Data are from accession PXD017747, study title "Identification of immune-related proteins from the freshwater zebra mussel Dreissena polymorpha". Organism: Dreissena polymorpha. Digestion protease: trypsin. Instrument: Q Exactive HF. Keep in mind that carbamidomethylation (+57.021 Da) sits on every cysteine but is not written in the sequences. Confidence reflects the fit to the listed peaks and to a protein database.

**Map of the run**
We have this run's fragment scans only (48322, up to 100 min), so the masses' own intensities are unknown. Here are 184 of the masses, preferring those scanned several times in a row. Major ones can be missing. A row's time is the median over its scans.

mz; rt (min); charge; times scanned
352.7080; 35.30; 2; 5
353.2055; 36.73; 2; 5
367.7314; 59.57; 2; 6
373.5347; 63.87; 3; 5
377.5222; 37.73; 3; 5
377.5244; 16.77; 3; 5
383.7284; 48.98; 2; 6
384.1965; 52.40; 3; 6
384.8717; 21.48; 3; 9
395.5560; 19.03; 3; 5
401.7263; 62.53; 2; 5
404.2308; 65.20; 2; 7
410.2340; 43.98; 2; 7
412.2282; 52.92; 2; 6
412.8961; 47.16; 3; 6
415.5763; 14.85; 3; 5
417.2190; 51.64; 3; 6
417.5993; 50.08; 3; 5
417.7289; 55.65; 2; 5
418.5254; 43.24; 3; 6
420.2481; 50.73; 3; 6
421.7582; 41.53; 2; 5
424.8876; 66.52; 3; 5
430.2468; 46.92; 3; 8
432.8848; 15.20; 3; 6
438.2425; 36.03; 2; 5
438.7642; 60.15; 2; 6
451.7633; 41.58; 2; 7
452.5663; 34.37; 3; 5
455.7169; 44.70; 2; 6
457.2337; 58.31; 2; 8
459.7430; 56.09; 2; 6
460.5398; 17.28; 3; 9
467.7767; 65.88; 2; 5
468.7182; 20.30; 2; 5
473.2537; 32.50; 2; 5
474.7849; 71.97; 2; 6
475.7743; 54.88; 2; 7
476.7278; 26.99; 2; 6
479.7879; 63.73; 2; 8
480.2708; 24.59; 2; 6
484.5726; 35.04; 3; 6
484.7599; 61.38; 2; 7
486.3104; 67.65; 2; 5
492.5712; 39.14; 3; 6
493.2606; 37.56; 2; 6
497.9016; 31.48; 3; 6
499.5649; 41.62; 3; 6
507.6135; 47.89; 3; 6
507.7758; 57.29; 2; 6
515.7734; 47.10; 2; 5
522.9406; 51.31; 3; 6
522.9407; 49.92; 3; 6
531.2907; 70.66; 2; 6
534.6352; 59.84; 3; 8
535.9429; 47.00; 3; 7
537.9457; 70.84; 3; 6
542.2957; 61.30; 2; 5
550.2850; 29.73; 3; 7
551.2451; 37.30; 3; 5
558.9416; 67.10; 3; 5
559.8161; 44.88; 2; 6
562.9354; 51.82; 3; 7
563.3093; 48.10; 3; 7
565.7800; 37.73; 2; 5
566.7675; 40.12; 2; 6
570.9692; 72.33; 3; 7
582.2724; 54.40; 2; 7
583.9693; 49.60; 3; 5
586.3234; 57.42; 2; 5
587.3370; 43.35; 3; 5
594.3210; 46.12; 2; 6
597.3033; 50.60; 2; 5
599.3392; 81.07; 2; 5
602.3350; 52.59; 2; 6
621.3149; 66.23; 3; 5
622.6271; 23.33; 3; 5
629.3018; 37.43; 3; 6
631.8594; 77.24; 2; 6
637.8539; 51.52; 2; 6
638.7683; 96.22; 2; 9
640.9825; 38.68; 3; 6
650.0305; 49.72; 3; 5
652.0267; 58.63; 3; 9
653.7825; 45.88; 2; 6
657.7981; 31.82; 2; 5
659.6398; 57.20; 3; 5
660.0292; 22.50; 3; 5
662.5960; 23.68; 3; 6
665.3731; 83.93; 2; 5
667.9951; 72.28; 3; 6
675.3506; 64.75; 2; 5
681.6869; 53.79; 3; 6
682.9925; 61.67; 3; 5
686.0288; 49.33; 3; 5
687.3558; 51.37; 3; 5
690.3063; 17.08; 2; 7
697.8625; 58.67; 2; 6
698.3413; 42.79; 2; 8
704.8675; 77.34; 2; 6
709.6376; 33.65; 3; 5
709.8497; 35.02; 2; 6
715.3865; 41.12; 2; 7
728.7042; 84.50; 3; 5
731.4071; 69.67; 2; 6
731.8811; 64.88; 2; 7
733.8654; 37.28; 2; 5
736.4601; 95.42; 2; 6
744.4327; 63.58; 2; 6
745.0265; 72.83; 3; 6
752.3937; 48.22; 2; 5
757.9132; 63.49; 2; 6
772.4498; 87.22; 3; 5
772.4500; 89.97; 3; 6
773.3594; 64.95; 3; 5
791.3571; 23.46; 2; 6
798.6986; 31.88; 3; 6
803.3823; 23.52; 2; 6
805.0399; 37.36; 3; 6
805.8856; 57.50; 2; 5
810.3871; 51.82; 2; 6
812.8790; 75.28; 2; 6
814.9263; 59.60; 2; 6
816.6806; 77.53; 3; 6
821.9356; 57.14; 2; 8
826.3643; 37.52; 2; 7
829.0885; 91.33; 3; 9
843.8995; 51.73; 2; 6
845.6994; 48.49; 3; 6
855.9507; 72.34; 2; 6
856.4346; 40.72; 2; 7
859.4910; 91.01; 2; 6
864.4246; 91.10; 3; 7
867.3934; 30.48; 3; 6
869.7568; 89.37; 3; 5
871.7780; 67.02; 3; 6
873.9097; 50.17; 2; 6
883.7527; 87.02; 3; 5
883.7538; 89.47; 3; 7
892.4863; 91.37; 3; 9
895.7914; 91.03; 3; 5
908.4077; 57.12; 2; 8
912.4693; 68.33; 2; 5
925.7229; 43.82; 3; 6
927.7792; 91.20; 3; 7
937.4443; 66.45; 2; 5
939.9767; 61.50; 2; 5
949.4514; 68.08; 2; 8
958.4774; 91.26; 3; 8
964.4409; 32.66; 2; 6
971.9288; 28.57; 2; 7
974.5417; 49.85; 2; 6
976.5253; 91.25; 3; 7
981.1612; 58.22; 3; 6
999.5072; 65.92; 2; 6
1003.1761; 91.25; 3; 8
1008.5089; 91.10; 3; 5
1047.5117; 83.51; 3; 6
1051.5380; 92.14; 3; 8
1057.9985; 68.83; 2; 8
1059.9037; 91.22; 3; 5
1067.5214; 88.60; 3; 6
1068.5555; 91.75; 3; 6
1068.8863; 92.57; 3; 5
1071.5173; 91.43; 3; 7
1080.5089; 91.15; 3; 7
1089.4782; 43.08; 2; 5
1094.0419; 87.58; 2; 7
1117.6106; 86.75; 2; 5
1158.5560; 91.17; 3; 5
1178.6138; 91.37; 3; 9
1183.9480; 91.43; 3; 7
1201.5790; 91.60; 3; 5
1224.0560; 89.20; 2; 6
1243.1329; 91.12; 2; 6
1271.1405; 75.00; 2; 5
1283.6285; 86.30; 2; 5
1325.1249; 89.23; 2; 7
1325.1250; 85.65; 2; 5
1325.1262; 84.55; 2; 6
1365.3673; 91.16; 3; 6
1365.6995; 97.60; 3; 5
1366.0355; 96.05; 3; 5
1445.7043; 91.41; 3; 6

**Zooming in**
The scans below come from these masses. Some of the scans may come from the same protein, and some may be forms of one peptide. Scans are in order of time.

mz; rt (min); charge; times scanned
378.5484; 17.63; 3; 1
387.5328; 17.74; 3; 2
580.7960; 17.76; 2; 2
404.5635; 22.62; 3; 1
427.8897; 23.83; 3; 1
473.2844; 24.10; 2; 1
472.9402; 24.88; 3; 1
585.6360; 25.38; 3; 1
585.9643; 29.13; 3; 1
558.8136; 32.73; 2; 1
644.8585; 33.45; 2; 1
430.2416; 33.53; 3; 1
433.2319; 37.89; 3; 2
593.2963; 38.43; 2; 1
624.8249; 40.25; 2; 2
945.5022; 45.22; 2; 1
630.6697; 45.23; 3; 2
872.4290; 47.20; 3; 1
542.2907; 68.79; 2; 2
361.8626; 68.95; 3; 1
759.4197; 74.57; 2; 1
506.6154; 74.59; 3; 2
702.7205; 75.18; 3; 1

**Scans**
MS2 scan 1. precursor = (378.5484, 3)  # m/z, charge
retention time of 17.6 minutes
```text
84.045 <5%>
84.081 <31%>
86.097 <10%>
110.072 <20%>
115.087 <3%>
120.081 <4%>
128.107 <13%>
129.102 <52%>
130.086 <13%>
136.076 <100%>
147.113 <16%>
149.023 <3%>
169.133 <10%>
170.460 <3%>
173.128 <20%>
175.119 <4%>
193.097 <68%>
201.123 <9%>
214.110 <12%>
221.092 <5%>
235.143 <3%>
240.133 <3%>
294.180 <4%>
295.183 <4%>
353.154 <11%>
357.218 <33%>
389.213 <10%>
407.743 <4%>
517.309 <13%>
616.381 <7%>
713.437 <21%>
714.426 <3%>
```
Possible sequences:
1) GYVTPVKNQK, 99%
Ions assigned: 84.05 (Q-NH3 immonium), 84.08 (K-NH3 immonium), 129.10 (y1-H2O), 130.09 (y1-NH3), 136.08 (Y immonium), 147.11 (y1), 173.13 (int VT-CO), 193.10 (a2), 201.12 (int VT), 221.09 (b2), 357.22 (y6^2), 389.21 (y3), 407.74 (y7^2), 517.31 (y4), 616.38 (y5), 713.44 (y6)

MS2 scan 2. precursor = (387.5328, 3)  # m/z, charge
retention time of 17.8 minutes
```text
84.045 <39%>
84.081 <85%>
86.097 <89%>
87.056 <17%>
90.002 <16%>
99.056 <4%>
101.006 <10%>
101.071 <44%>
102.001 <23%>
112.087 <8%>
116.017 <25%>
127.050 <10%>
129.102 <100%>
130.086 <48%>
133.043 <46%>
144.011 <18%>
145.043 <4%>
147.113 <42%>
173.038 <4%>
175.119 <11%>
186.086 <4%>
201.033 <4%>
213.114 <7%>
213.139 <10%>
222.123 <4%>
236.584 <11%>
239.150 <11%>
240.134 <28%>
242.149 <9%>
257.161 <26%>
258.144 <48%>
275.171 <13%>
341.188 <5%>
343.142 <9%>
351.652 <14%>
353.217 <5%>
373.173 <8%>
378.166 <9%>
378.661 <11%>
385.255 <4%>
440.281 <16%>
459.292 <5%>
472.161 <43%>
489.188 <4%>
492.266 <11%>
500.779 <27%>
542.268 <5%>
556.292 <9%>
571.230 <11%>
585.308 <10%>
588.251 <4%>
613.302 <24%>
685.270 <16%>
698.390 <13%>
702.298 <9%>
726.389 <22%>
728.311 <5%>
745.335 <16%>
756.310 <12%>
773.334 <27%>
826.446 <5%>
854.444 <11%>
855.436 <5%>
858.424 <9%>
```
Possible sequences:
1) CGDRVNALQK, 99%
Ions assigned: 84.05 (Q-NH3 immonium), 84.08 (K-NH3 immonium), 86.10 (L/I immonium), 87.06 (N immonium), 101.07 (Q immonium), 112.09 (R-NH3 immonium), 129.10 (y1-H2O), 130.09 (y1-NH3), 133.04 (a1), 147.11 (y1), 186.09 (int NA), 236.58 (b4-NH3^2), 242.15 (int LQ), 257.16 (y2-H2O), 258.14 (y2-NH3), 275.17 (y2), 343.14 (b6-NH3^2), 351.65 (b6^2), 378.17 (b7-H2O^2), 378.66 (b7-NH3^2), 459.29 (y4), 472.16 (b4-NH3), 489.19 (b4), 492.27 (y9-NH3^2), 500.78 (y9^2), 571.23 (b5-NH3), 588.25 (b5), 685.27 (b6-NH3), 702.30 (b6), 745.34 (a7), 756.31 (b7-NH3), 773.33 (b7)

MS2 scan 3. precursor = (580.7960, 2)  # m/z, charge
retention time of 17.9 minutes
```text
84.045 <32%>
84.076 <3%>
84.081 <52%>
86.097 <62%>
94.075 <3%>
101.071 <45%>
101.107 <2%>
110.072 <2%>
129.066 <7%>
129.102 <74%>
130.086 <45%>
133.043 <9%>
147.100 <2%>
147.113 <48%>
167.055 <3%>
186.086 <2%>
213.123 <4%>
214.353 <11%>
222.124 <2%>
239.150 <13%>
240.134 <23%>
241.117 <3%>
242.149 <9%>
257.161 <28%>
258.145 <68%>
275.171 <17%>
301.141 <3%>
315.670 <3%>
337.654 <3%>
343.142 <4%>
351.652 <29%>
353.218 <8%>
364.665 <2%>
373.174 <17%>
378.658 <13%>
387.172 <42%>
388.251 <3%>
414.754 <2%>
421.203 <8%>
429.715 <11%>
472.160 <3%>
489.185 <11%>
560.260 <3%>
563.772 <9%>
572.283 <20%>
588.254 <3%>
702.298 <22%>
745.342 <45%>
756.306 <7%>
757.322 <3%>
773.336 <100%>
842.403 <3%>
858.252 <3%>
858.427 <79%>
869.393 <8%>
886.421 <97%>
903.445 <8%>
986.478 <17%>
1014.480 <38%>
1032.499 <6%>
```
The same neutral mass as scan 2, at another charge and at about the same time. The peaks in common include scan 2's b4, b5, b6, b6^2, b7, y1 and y2.
Possible sequences:
1) CGDRVNALQK, 99%
Ions assigned: 84.05 (Q-NH3 immonium), 84.08 (K-NH3 immonium), 86.10 (L/I immonium), 101.07 (Q immonium), 101.11 (K immonium), 129.10 (y1-H2O), 130.09 (y1-NH3), 133.04 (a1), 147.11 (y1), 186.09 (int NA), 242.15 (int LQ), 257.16 (y2-H2O), 258.15 (y2-NH3), 275.17 (y2), 343.14 (b6-NH3^2), 351.65 (b6^2), 378.66 (b7-NH3^2), 387.17 (b7^2), 388.25 (y3), 414.75 (y7^2), 472.16 (b4-NH3), 489.19 (b4), 560.26 (a5), 572.28 (parent-NH3^2), 588.25 (b5), 702.30 (b6), 745.34 (a7), 756.31 (b7-NH3), 773.34 (b7), 858.43 (a8), 869.39 (b8-NH3), 886.42 (b8), 986.48 (a9), 1014.48 (b9)

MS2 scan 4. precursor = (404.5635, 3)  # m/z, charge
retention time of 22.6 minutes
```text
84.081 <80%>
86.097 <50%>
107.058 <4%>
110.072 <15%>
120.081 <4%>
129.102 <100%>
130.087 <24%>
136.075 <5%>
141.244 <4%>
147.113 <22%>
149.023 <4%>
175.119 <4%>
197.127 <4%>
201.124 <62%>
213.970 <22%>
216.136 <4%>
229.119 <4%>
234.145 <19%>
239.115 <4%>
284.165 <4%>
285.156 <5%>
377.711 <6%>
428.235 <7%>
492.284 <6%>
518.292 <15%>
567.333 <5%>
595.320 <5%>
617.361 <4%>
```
Possible sequences:
1) DLKTHVNGISK, 99%
Ions assigned: 84.08 (K-NH3 immonium), 86.10 (L/I immonium), 110.07 (H immonium), 129.10 (y1-H2O), 130.09 (y1-NH3), 147.11 (y1), 201.12 (a2), 216.14 (y2-H2O), 229.12 (b2), 234.15 (y2), 239.12 (int TH), 285.16 (int NGI), 377.71 (y7^2), 428.24 (y8^2), 492.28 (y9^2), 518.29 (y5), 595.32 (b5), 617.36 (y6)

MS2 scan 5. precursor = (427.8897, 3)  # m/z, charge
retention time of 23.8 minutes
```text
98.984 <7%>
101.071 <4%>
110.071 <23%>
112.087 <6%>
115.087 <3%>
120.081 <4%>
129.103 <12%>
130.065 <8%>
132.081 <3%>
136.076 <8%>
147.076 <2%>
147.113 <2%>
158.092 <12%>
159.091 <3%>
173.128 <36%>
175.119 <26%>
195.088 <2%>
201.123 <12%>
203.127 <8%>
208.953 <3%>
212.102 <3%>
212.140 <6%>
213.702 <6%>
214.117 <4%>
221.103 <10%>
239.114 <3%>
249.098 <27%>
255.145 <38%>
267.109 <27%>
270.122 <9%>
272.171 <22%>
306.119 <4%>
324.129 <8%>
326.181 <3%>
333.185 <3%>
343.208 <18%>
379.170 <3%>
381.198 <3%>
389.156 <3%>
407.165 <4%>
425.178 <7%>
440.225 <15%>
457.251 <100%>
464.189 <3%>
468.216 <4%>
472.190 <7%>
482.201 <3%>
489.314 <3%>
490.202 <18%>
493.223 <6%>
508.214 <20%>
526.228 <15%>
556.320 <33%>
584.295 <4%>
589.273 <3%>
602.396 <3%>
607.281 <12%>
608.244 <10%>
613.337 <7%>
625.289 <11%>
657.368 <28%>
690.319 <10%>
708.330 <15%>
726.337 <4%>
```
Possible sequences:
1) EHGTTVTVNAPR, 99%
Ions assigned: 110.07 (H immonium), 112.09 (R-NH3 immonium), 158.09 (y1-NH3), 173.13 (int TV-CO), 175.12 (y1), 195.09 (int HG), 201.12 (int TV), 214.12 (int VN), 239.11 (a2), 249.10 (b2-H2O), 255.15 (y2-NH3), 267.11 (b2), 272.17 (y2), 306.12 (b3-H2O), 324.13 (b3), 326.18 (y3-NH3), 343.21 (y3), 407.17 (b4-H2O), 425.18 (b4), 440.23 (y4-NH3), 457.25 (y4), 508.21 (b5-H2O), 526.23 (b5), 556.32 (y5), 607.28 (b6-H2O), 625.29 (b6), 657.37 (y6), 708.33 (b7-H2O), 726.34 (b7)

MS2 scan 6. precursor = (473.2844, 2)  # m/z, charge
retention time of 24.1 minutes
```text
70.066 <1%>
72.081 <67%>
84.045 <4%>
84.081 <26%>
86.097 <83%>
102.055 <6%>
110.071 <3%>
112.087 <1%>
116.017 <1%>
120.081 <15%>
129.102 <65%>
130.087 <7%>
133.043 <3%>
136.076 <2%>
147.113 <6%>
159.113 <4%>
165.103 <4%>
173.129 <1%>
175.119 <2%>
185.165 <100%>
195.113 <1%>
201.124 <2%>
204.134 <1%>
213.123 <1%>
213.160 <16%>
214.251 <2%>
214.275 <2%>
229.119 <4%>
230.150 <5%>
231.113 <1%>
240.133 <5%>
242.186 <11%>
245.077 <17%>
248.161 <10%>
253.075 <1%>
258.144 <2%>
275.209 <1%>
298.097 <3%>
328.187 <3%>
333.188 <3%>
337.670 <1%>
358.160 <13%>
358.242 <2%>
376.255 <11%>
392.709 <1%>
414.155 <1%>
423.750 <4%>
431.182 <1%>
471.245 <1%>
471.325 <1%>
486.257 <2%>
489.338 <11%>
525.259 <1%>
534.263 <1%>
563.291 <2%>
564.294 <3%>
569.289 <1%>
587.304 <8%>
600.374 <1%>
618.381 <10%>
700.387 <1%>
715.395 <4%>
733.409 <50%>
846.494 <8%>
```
Possible sequences:
1) VIDELKTK, 99%
Ions assigned: 72.08 (V immonium), 84.05 (E-H2O immonium), 84.08 (K-NH3 immonium), 86.10 (L/I immonium), 102.06 (E immonium), 129.10 (y1-H2O), 130.09 (y1-NH3), 147.11 (y1), 185.17 (a2), 201.12 (int ID-CO), 213.16 (b2), 229.12 (int ID), 230.15 (y2-H2O), 242.19 (int LK), 245.08 (int DE), 248.16 (y2), 328.19 (b3), 358.16 (int IDE), 358.24 (y3-H2O), 376.26 (y3), 423.75 (y7^2), 471.25 (int IDEL), 471.33 (y4-H2O), 486.26 (int DELK), 489.34 (y4), 600.37 (y5-H2O), 618.38 (y5), 715.40 (y6-H2O), 733.41 (y6), 846.49 (y7)

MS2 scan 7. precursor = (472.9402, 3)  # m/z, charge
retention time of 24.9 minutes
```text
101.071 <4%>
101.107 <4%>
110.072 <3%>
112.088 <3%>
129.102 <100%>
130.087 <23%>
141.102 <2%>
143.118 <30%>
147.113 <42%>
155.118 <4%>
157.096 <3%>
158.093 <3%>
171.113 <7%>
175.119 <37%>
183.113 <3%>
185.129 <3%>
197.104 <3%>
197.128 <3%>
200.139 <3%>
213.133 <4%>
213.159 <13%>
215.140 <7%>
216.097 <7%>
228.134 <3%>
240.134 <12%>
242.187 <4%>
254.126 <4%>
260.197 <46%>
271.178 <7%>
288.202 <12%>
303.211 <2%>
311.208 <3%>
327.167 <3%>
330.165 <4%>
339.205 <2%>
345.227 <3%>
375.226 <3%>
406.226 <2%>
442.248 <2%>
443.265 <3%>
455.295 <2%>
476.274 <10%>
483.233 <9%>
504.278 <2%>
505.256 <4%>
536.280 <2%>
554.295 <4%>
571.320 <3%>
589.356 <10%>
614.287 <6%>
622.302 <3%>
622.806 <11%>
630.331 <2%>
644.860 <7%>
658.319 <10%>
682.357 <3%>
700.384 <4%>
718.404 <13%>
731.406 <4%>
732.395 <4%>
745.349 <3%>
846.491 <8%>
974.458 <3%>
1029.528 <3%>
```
Possible sequences:
1) KAGVSQKEITDLK, 99%
Ions assigned: 101.07 (Q immonium), 101.11 (a1), 129.10 (y1-H2O), 130.09 (y1-NH3), 147.11 (y1), 183.11 (b2-NH3), 200.14 (b2), 213.13 (b5-H2O^2), 228.13 (int AGV), 240.13 (b3-NH3), 242.19 (y2-H2O), 260.20 (y2), 330.17 (int ITD), 339.21 (b4-NH3), 375.23 (y3), 406.23 (b8-NH3^2), 443.27 (b5), 476.27 (y4), 554.30 (b6-NH3), 571.32 (b6), 589.36 (y5), 644.86 (y12^2), 700.38 (y6-H2O), 718.40 (y6), 846.49 (y7)

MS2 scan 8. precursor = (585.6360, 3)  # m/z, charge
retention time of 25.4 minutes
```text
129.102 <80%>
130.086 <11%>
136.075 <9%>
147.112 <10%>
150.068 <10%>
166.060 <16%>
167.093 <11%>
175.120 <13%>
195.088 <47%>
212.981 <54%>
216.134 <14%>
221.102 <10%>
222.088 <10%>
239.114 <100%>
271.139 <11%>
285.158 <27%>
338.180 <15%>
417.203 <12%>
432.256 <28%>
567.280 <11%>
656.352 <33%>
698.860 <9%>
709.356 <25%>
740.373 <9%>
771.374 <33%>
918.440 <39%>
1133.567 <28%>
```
Possible sequences:
1) THVNGISKFDSHAVSR, 99%
Ions assigned: 175.12 (y1), 216.13 (int SK), 221.10 (b2-H2O), 239.11 (b2), 271.14 (int VNG), 285.16 (y5^2), 338.18 (b3), 432.26 (y4), 567.28 (y10^2), 656.35 (y6), 709.36 (b7), 771.37 (y7), 918.44 (y8), 1133.57 (y10)

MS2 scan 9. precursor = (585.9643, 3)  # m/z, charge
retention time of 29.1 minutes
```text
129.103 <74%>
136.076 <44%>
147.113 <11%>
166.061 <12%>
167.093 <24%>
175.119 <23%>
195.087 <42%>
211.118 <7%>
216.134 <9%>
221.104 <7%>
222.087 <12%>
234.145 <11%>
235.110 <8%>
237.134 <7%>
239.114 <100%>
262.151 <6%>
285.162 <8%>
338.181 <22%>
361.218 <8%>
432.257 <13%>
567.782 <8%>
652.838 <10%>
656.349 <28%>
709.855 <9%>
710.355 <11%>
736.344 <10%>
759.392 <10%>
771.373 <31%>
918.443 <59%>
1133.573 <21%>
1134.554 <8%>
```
Possible sequences:
1) THVN(deam)GISKFDSHAVSR, 50%
2) other, 50%
Ions assigned: 175.12 (y1), 211.12 (a2), 216.13 (int SK), 221.10 (b2-H2O), 237.13 (int HV), 239.11 (b2), 262.15 (y2), 285.16 (y5^2), 338.18 (b3), 361.22 (y3), 432.26 (y4), 656.35 (y6), 709.86 (y13^2), 710.36 (b7), 759.39 (y14^2), 771.37 (y7), 918.44 (y8), 1133.57 (y10)

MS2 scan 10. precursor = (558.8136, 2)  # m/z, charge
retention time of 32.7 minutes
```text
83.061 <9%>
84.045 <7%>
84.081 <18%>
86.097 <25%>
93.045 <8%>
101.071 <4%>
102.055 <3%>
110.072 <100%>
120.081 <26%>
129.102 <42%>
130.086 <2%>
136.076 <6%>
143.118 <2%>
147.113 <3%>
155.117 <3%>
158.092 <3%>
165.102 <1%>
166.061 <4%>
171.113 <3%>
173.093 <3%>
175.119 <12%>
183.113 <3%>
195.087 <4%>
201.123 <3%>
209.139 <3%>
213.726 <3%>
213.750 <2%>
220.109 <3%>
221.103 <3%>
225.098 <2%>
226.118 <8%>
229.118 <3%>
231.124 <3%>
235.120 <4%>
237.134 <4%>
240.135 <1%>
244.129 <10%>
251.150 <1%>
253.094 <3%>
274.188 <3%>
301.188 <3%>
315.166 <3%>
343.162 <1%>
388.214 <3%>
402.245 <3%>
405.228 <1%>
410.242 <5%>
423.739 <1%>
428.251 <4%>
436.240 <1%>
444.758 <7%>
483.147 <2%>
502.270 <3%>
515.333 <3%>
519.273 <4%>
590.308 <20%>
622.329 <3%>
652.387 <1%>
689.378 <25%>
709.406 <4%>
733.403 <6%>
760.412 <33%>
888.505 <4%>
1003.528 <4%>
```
Possible sequences:
1) IDKAVANMVR, 99%
Ions assigned: 84.08 (K-NH3 immonium), 86.10 (L/I immonium), 158.09 (y1-NH3), 175.12 (y1), 201.12 (a2), 229.12 (b2), 274.19 (y2), 315.17 (int DKA), 405.23 (y3), 410.24 (b4-H2O), 428.25 (b4), 436.24 (y8-NH3^2), 444.76 (y8^2), 502.27 (y9^2), 519.27 (y4), 590.31 (y5), 689.38 (y6), 760.41 (y7), 888.51 (y8), 1003.53 (y9)

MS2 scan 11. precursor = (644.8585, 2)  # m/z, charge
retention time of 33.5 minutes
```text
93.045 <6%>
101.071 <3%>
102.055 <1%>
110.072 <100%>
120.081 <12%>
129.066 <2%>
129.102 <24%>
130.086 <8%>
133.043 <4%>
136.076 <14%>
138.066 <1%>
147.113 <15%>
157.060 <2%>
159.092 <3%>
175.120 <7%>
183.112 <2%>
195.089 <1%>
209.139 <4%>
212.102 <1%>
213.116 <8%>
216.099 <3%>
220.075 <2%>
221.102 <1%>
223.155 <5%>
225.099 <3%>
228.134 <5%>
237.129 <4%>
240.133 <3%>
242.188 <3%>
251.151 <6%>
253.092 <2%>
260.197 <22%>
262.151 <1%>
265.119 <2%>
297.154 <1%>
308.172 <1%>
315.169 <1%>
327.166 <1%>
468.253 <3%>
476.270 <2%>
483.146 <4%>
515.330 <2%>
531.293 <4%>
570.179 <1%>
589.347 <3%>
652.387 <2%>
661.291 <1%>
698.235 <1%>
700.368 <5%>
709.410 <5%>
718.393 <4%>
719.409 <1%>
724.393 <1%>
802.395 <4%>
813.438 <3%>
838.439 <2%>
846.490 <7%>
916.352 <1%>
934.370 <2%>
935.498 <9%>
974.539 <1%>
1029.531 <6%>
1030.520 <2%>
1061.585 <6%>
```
Relative to scan 7, the neutral mass is about 128.10 Da lighter. Shared peaks include scan 7's y1, y2, y4, y5, y6 and y7. Moved by the same mass: scan 7's b5 to 315.17 (b4 here).
Possible sequences:
1) AGVSQKEITDLK, 99%
Ions assigned: 101.07 (a2), 102.06 (E immonium), 129.07 (b2), 129.10 (y1-H2O), 130.09 (y1-NH3), 147.11 (y1), 228.13 (b3), 260.20 (y2), 297.15 (b4-H2O), 315.17 (b4), 476.27 (y4), 531.29 (y9^2), 589.35 (y5), 700.37 (b7), 718.39 (y6), 813.44 (b8), 846.49 (y7), 974.54 (y8), 1029.53 (b10), 1061.59 (y9)

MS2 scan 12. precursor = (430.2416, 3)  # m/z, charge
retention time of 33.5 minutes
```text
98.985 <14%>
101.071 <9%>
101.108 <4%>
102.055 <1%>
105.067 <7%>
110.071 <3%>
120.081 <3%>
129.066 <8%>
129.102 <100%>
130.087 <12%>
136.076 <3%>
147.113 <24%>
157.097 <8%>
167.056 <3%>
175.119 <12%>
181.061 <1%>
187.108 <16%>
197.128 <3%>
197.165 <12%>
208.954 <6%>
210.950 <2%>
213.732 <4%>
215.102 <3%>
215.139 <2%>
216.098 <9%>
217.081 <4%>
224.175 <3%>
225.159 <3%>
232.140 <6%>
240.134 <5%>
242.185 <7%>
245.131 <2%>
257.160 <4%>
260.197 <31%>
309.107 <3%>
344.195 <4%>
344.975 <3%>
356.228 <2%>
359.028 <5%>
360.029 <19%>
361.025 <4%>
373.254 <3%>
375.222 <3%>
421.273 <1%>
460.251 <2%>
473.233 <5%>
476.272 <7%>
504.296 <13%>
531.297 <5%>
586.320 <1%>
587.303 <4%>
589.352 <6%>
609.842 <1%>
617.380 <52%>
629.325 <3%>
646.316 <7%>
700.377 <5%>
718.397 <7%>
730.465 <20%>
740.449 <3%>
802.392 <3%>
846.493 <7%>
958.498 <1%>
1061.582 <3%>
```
Same neutral mass as scan 11, at another charge and at about the same time. Recurring here: scan 11's y1, y2, y4, y5, y6, y7, y9 and y9^2.
Possible sequences:
1) AGVSQKEITDLK, 99%
Ions assigned: 101.07 (a2), 101.11 (K immonium), 102.06 (E immonium), 129.07 (b2), 129.10 (y1-H2O), 130.09 (y1-NH3), 147.11 (y1), 242.19 (y2-H2O), 260.20 (y2), 344.20 (int SQK), 375.22 (y3), 473.23 (int SQKE), 476.27 (y4), 531.30 (y9^2), 589.35 (y5), 718.40 (y6), 846.49 (y7), 1061.58 (y9)

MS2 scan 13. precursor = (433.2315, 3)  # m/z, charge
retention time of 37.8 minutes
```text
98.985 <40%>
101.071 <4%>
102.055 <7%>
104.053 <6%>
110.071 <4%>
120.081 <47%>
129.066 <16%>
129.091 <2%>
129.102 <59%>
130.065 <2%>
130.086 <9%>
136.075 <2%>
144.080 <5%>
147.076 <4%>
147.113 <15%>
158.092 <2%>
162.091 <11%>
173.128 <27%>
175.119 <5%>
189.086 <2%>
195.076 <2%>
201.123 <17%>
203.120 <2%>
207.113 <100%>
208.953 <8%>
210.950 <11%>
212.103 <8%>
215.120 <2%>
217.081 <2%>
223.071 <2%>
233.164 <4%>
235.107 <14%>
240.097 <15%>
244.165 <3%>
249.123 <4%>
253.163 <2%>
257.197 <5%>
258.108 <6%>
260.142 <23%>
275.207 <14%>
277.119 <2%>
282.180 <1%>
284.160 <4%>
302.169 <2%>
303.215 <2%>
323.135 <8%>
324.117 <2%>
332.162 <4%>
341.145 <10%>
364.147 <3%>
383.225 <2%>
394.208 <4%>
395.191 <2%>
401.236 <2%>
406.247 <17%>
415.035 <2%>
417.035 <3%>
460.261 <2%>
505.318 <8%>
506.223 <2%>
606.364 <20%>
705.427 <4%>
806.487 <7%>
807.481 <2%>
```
Possible sequences:
1) SFEQTVTVMKK, 99%
Ions assigned: 101.07 (Q immonium), 102.06 (E immonium), 104.05 (M immonium), 120.08 (F immonium), 129.10 (y1-H2O), 130.09 (y1-NH3), 147.11 (y1), 173.13 (int TV-CO), 201.12 (int TV), 207.11 (a2), 235.11 (b2), 240.10 (int EQ-H2O), 249.12 (int FE-CO), 253.16 (y4^2), 257.20 (y2-H2O), 258.11 (int EQ), 260.14 (int MK), 275.21 (y2), 277.12 (int FE), 284.16 (int TVT-H2O), 302.17 (int TVT), 332.16 (int TVM), 364.15 (b3), 401.24 (int TVTV), 406.25 (y3), 460.26 (int TVMK), 505.32 (y4), 506.22 (int FEQT), 606.36 (y5), 705.43 (y6), 806.49 (y7)

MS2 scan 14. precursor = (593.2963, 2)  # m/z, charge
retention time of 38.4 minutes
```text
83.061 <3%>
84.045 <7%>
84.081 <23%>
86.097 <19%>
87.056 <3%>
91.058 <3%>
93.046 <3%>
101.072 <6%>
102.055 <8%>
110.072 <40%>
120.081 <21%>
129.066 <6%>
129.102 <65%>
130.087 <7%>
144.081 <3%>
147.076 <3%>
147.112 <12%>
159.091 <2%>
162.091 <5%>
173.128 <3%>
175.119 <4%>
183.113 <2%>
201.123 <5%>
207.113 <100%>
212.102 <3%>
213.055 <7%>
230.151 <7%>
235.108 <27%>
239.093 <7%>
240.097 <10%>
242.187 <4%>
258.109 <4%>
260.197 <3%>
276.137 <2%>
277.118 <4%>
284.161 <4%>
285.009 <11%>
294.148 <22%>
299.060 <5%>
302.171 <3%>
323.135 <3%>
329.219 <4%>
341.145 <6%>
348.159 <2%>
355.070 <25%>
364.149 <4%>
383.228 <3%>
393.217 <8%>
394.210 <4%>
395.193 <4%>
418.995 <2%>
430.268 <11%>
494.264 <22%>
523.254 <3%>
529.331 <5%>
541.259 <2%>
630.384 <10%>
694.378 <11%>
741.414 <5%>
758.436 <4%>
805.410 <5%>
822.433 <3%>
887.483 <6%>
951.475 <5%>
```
Against scan 13, the neutral mass is about 112.09 Da lighter. Recurring here: that scan's b2, b3 and y1. Shifted by that mass: that scan's y3 to 294.15 (y2 here), y4 to 393.22 (y3 here), y5 to 494.26 (y4 here), y7 to 694.38 (y6 here).
Possible sequences:
1) SFEQTVTVM(ox)K, 99%
Ions assigned: 84.05 (E-H2O immonium), 84.08 (K-NH3 immonium), 101.07 (Q immonium), 102.06 (E immonium), 120.08 (F immonium), 129.10 (y1-H2O), 130.09 (y1-NH3), 147.11 (y1), 173.13 (int TV-CO), 183.11 (int TV-H2O), 201.12 (int TV), 207.11 (a2), 230.15 (y2-CH4SO), 235.11 (b2), 240.10 (int EQ-H2O), 258.11 (int EQ), 276.14 (y2-H2O), 277.12 (y2-NH3), 284.16 (int TVT-H2O), 294.15 (y2), 302.17 (int TVT), 329.22 (y3-CH4SO), 348.16 (int TVM(ox)), 364.15 (b3), 393.22 (y3), 430.27 (y4-CH4SO), 494.26 (y4), 529.33 (y5-CH4SO), 541.26 (y9-NH3^2), 630.38 (y6-CH4SO), 694.38 (y6), 758.44 (y7-CH4SO), 805.41 (y7-NH3), 822.43 (y7), 887.48 (y8-CH4SO), 951.48 (y8)

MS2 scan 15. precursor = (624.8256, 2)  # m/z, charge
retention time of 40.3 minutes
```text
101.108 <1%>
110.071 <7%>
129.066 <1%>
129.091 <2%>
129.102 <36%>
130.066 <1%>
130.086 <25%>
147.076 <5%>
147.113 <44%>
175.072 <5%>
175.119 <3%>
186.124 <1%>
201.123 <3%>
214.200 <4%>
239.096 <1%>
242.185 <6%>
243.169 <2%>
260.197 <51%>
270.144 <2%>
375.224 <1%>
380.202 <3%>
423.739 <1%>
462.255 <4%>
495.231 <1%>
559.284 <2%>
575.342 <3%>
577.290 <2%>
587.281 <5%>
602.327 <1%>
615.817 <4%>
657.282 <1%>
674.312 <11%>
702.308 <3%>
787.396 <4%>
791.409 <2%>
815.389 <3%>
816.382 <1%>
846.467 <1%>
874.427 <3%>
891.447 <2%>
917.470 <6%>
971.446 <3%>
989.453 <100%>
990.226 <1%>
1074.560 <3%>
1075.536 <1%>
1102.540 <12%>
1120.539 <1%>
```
Possible sequences:
1) SSIDRDISDLK, 99%
Ions assigned: 101.11 (K immonium), 129.10 (y1-H2O), 130.09 (y1-NH3), 147.08 (a2), 147.11 (y1), 175.07 (b2), 201.12 (int SI), 242.19 (y2-H2O), 243.17 (y2-NH3), 260.20 (y2), 270.14 (b3-H2O), 375.22 (y3), 423.74 (y7^2), 462.26 (y4), 495.23 (b9^2), 559.28 (b5), 575.34 (y5), 615.82 (parent-H2O^2), 657.28 (b6-NH3), 674.31 (b6), 787.40 (b7), 846.47 (y7), 874.43 (b8), 971.45 (b9-H2O), 989.45 (b9), 1102.54 (b10)

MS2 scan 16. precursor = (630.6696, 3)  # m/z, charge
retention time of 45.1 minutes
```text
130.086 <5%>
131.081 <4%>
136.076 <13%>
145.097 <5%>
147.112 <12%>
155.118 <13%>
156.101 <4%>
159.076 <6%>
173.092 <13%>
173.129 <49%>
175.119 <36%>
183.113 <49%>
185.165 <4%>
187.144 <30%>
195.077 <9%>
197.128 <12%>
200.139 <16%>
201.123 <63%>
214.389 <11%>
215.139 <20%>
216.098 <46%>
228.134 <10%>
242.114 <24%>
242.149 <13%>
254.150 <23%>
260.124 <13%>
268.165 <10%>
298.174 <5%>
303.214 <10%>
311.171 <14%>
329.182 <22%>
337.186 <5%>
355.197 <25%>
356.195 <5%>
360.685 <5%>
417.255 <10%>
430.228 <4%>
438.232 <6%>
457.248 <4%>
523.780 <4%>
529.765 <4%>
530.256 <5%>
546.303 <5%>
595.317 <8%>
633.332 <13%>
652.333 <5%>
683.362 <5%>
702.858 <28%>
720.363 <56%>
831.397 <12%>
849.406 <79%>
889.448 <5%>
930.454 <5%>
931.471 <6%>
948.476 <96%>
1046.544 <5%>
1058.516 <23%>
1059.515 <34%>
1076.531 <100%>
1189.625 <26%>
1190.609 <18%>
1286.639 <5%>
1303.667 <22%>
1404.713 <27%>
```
Possible sequences:
1) LSATITNIQVESSENKR, 99%
Ions assigned: 131.08 (int SA-CO), 145.10 (int AT-CO), 159.08 (int SA), 173.09 (int AT), 173.13 (a2), 175.12 (y1), 183.11 (b2-H2O), 187.14 (int TI-CO), 197.13 (int TI-H2O), 200.14 (int NI-CO), 201.12 (b2), 215.14 (int TI), 216.10 (int TN), 228.13 (int NI), 242.11 (int SAT-H2O), 242.15 (int IQ), 254.15 (b3-H2O), 260.12 (int SAT), 303.21 (y2), 311.17 (int ITN-H2O), 329.18 (int ITN), 355.20 (b4-H2O), 356.20 (int NIQ), 360.69 (y6^2), 417.26 (y3), 430.23 (int TITN), 529.77 (y9-H2O^2), 530.26 (y9-NH3^2), 546.30 (y4), 595.32 (y10^2), 633.33 (y5), 652.33 (y11^2), 702.86 (y12^2), 720.36 (y6), 831.40 (y7-H2O), 849.41 (y7), 948.48 (y8), 1058.52 (y9-H2O), 1059.52 (y9-NH3), 1076.53 (y9), 1189.63 (y10), 1286.64 (y11-NH3), 1303.67 (y11), 1404.71 (y12)

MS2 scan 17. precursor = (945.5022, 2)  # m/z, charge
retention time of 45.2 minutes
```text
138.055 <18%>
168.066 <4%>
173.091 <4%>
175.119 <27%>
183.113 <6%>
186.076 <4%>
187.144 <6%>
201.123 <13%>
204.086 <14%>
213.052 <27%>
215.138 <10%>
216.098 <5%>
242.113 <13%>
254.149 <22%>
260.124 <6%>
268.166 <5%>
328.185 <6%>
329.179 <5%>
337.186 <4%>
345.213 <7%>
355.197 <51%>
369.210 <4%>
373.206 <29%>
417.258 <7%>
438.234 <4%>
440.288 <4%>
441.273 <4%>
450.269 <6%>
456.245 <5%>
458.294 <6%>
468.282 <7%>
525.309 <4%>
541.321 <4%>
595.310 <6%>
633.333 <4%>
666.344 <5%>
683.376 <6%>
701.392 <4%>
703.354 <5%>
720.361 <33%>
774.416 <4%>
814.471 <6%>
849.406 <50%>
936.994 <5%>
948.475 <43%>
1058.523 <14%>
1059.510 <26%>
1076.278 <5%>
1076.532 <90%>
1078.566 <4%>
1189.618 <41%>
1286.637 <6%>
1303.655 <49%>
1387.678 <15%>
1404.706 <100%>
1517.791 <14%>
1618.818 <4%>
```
The same neutral mass as scan 16, at another charge and at about the same time. Recurring here: that scan's y6, y7, y8, y9, y10, y10^2, y11 and y12.
Possible sequences:
1) LSATITNIQVESSENKR, 99%
Ions assigned: 173.09 (int AT), 175.12 (y1), 183.11 (b2-H2O), 187.14 (int TI-CO), 201.12 (b2), 215.14 (int TI), 216.10 (int TN), 242.11 (int SAT-H2O), 254.15 (b3-H2O), 260.12 (int SAT), 329.18 (int ITN), 345.21 (a4), 355.20 (b4-H2O), 373.21 (b4), 417.26 (y3), 468.28 (b5-H2O), 595.31 (y10^2), 633.33 (y5), 683.38 (b7-H2O), 701.39 (b7), 720.36 (y6), 814.47 (b8), 849.41 (y7), 936.99 (parent-NH3^2), 948.48 (y8), 1058.52 (y9-H2O), 1059.51 (y9-NH3), 1076.53 (y9), 1189.62 (y10), 1286.64 (y11-NH3), 1303.66 (y11), 1387.68 (y12-NH3), 1404.71 (y12), 1517.79 (y13), 1618.82 (y14)

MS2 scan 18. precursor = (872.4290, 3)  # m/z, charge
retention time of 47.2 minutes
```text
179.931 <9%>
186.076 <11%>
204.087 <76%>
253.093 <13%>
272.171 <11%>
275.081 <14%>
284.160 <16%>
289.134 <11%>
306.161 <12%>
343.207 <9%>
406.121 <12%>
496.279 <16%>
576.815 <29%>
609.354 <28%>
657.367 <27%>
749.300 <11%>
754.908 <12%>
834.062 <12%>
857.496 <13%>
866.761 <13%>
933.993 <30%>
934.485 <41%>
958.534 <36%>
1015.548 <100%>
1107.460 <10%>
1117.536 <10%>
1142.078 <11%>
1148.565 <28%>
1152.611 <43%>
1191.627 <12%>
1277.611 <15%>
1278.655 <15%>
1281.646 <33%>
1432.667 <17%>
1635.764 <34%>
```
Against scan 5, the neutral mass is about 1333.62 Da heavier. The peaks in common include that scan's y2, y3 and y6.
Possible sequences:
1) WFDHYTGAEVKEHGTTVTVNAPR, 90%
Ions assigned: 253.09 (int DH), 272.17 (y2), 306.16 (a2), 343.21 (y3), 576.82 (y11^2), 657.37 (y6), 749.30 (b5), 754.91 (y14^2), 857.50 (y8), 866.76 (parent-NH3^3), 933.99 (y18^2), 958.53 (y9), 1015.55 (y10), 1107.46 (b9), 1152.61 (y11), 1281.65 (y12)

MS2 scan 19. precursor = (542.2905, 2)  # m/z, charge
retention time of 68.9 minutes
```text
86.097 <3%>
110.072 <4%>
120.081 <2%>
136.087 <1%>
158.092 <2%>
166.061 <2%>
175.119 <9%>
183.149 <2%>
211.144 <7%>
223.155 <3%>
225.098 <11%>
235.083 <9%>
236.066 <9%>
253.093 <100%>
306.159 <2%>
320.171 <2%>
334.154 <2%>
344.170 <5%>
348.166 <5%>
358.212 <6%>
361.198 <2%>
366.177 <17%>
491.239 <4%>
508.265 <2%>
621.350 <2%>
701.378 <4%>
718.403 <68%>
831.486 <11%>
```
Possible sequences:
1) DHIPLFWR, 99%
Ions assigned: 86.10 (L/I immonium), 110.07 (H immonium), 120.08 (F immonium), 158.09 (y1-NH3), 175.12 (y1), 183.15 (int IP-CO), 211.14 (int IP), 225.10 (a2), 235.08 (b2-H2O), 253.09 (b2), 306.16 (int FW-CO), 334.15 (int FW), 344.17 (y2-NH3), 348.17 (b3-H2O), 358.21 (int PLF), 361.20 (y2), 366.18 (b3), 491.24 (y3-NH3), 508.27 (y3), 621.35 (y4), 701.38 (y5-NH3), 718.40 (y5), 831.49 (y6)

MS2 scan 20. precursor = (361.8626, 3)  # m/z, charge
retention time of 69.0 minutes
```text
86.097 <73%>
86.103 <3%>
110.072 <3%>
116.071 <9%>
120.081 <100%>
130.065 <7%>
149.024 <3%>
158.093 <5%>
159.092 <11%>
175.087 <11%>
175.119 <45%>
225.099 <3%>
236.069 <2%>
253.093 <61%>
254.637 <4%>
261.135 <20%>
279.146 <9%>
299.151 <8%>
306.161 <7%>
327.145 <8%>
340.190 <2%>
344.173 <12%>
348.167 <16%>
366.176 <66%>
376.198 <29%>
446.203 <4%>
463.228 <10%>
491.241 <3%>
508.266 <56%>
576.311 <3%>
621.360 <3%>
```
The same neutral mass as scan 19, in a different charge state and at about the same time. Recurring here: that scan's b2, b3, y1 and y3.
Possible sequences:
1) DHIPLFWR, 99%
Ions assigned: 86.10 (L/I immonium), 110.07 (H immonium), 120.08 (F immonium), 158.09 (y1-NH3), 159.09 (W immonium), 175.12 (y1), 225.10 (a2), 253.09 (b2), 254.64 (y3^2), 344.17 (y2-NH3), 348.17 (b3-H2O), 366.18 (b3), 463.23 (b4), 491.24 (y3-NH3), 508.27 (y3), 576.31 (b5)

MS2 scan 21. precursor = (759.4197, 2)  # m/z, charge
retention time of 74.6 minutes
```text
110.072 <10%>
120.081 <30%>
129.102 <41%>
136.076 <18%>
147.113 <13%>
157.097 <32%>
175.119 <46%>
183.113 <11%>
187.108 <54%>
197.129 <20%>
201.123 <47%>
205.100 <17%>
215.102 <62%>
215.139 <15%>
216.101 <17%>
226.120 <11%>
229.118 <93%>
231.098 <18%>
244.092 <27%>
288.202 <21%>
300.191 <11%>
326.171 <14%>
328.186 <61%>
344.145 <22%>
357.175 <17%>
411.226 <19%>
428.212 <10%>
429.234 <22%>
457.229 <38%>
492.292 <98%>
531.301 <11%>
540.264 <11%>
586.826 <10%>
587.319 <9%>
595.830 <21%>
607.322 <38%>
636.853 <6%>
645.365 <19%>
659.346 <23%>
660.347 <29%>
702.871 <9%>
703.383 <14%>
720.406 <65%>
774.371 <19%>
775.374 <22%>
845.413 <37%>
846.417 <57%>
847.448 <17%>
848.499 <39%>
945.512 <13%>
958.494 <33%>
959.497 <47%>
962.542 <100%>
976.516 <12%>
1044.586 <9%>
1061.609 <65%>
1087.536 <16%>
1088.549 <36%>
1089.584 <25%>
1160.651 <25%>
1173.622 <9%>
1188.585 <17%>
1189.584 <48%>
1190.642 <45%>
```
Possible sequences:
1) LDVEVNKLDGLFR, 99%
Ions assigned: 120.08 (F immonium), 175.12 (y1), 187.11 (int DV-CO), 201.12 (a2), 215.10 (int DV), 229.12 (b2), 300.19 (a3), 328.19 (b3), 344.15 (int DVE), 429.23 (a4), 457.23 (b4), 492.29 (y4), 586.83 (y10-H2O^2), 587.32 (y10-NH3^2), 595.83 (y10^2), 607.32 (y5), 636.85 (y11-NH3^2), 645.37 (y11^2), 702.87 (y12^2), 703.38 (y6-NH3), 720.41 (y6), 848.50 (y7), 945.51 (y8-NH3), 962.54 (y8), 1044.59 (y9-NH3), 1061.61 (y9), 1173.62 (y10-NH3), 1190.64 (y10)

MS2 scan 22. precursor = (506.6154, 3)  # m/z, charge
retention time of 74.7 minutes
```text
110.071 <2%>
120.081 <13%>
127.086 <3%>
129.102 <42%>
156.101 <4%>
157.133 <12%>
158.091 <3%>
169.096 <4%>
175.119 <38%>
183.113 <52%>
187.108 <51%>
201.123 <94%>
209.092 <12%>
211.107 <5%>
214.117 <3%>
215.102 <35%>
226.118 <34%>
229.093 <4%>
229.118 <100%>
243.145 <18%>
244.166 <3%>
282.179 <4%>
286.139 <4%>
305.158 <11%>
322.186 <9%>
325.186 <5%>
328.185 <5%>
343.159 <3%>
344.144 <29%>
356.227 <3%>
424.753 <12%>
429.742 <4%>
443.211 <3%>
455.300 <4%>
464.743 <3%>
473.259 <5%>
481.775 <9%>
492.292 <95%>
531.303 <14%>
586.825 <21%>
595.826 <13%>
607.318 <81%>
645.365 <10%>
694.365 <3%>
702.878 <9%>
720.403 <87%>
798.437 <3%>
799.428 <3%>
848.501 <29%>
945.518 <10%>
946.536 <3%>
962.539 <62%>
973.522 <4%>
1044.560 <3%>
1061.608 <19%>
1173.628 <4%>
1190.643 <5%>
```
The same neutral mass as scan 21, in a different charge state and at about the same time. The peaks in common include scan 21's y6, y7, y8, y9, y10, y10^2, y11^2 and y12^2.
Possible sequences:
1) LDVEVNKLDGLFR, 99%
Ions assigned: 120.08 (F immonium), 158.09 (y1-NH3), 175.12 (y1), 187.11 (int DV-CO), 201.12 (a2), 211.11 (b2-H2O), 214.12 (int VN), 215.10 (int DV), 229.12 (b2), 243.15 (int NK), 286.14 (int LDG), 305.16 (y2-NH3), 322.19 (y2), 328.19 (b3), 343.16 (int EVN), 344.14 (int DVE), 356.23 (int NKL), 424.75 (y7^2), 443.21 (int DVEV), 455.30 (int VNKL), 473.26 (y8-NH3^2), 481.78 (y8^2), 492.29 (y4), 531.30 (y9^2), 586.83 (y10-H2O^2), 595.83 (y10^2), 607.32 (y5), 645.37 (y11^2), 694.37 (y12-NH3^2), 702.88 (y12^2), 720.40 (y6), 798.44 (b7), 848.50 (y7), 945.52 (y8-NH3), 962.54 (y8), 1061.61 (y9), 1173.63 (y10-NH3), 1190.64 (y10)

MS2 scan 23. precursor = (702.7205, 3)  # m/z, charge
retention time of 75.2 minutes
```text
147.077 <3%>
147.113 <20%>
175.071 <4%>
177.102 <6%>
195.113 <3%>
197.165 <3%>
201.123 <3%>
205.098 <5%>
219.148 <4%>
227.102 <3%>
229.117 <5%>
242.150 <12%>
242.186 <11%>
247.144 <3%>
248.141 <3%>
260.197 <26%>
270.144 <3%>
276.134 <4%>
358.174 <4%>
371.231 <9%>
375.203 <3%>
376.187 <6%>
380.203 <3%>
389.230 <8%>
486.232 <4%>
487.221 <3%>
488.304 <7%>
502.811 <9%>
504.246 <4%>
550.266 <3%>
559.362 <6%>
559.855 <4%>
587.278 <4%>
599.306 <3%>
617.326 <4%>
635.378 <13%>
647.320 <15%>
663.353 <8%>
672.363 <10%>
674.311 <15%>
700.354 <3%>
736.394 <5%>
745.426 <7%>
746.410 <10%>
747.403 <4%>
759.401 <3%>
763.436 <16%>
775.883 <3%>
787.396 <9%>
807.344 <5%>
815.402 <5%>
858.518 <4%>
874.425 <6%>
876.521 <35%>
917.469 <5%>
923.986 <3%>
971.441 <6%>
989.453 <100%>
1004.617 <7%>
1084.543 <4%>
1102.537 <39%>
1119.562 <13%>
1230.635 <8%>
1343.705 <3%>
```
Against scan 15, the neutral mass is about 857.50 Da heavier. Recurring here: that scan's b2, b6, b7, b8, b9, b10, y1 and y2. Shifted by that mass, divided by the ion's charge: that scan's b9^2 to 923.99 (b16^2 here).
Possible sequences:
1) SSIDRDISDLKLQFVELK, 99%
Ions assigned: 147.08 (a2), 147.11 (y1), 175.07 (b2), 201.12 (int SI), 219.15 (int FV-CO), 229.12 (int ID), 242.15 (int LQ), 242.19 (y2-H2O), 247.14 (int FV), 248.14 (int QF-CO), 260.20 (y2), 270.14 (b3-H2O), 276.13 (int QF), 358.17 (int FVE-H2O), 371.23 (y3-H2O), 375.20 (int QFV), 376.19 (int FVE), 488.30 (y4), 502.81 (y8^2), 504.25 (int QFVE), 635.38 (y5), 663.35 (b12-H2O^2), 672.36 (b12^2), 674.31 (b6), 736.39 (b13^2), 745.43 (y6-H2O), 746.41 (y6-NH3), 759.40 (a7), 763.44 (y6), 787.40 (b7), 858.52 (y7-H2O), 874.43 (b8), 876.52 (y7), 923.99 (b16^2), 971.44 (b9-H2O), 989.45 (b9), 1004.62 (y8), 1102.54 (b10), 1230.64 (b11), 1343.71 (b12)

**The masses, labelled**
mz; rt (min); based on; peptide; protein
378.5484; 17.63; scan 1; GYVTPVKNQK; Cathepsin L (A0A9D4RHW8)
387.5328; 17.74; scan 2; CGDRVNALQK; MIB/HERC2 domain-containing protein (A0A9D3YQA5)
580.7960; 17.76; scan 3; CGDRVNALQK; MIB/HERC2 domain-containing protein (A0A9D3YQA5)
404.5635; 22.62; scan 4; DLKTHVNGISK; MIB/HERC2 domain-containing protein (A0A9D3YQA5)
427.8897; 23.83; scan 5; EHGTTVTVNAPR; Maltase (A0A9D3Y8W0)
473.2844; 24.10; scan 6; VIDELKTK; MIB/HERC2 domain-containing protein (A0A9D3YQA5)
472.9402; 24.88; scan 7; KAGVSQKEITDLK; MIB/HERC2 domain-containing protein (A0A9D3YQA5)
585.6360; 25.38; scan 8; THVNGISKFDSHAVSR; MIB/HERC2 domain-containing protein (A0A9D3YQA5)
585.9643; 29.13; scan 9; THVN(deam)GISKFDSHAVSR (only a guess); MIB/HERC2 domain-containing protein (A0A9D3YQA5), if the peptide is right
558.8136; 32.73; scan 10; IDKAVANMVR; MIB/HERC2 domain-containing protein (A0A9D3YQA5)
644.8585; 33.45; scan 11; AGVSQKEITDLK; MIB/HERC2 domain-containing protein (A0A9D3YQA5)
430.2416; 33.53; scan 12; AGVSQKEITDLK; MIB/HERC2 domain-containing protein (A0A9D3YQA5)
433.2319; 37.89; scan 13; SFEQTVTVMKK; MIB/HERC2 domain-containing protein (A0A9D3YQA5)
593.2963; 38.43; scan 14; SFEQTVTVM(ox)K; MIB/HERC2 domain-containing protein (A0A9D3YQA5)
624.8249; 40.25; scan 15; SSIDRDISDLK; MIB/HERC2 domain-containing protein (A0A9D3YQA5)
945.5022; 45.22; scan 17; LSATITNIQVESSENKR; MIB/HERC2 domain-containing protein (A0A9D3YQA5)
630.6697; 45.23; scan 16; LSATITNIQVESSENKR; MIB/HERC2 domain-containing protein (A0A9D3YQA5)
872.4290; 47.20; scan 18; WFDHYTGAEVKEHGTTVTVNAPR; Maltase (A0A9D3Y8W0)
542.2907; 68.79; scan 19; DHIPLFWR; Maltase (A0A9D3Y8W0)
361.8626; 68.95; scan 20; DHIPLFWR; Maltase (A0A9D3Y8W0)
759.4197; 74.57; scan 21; LDVEVNKLDGLFR; MIB/HERC2 domain-containing protein (A0A9D3YQA5)
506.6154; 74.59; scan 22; LDVEVNKLDGLFR; MIB/HERC2 domain-containing protein (A0A9D3YQA5)
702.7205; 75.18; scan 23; SSIDRDISDLKLQFVELK; MIB/HERC2 domain-containing protein (A0A9D3YQA5)

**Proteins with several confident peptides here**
- Scans 2, 3, 4, 6, 7, 8, 10, 11, 12, 13, 14, 15, 16, 17, 21, 22 and 23: 13 peptides of MIB/HERC2 domain-containing protein (DPMN_077952, A0A9D3YQA5). These scans cover residues 40-57, 87-99, 112-128, 166-186, 190-208 and 237-267 of its 383 residues. Scan 9 may belong here too.
- Scans 5, 18, 19 and 20: 3 peptides of Maltase (DPMN_083432, A0A9D3Y8W0). These scans cover residues 2659-2689 of its 2752 residues.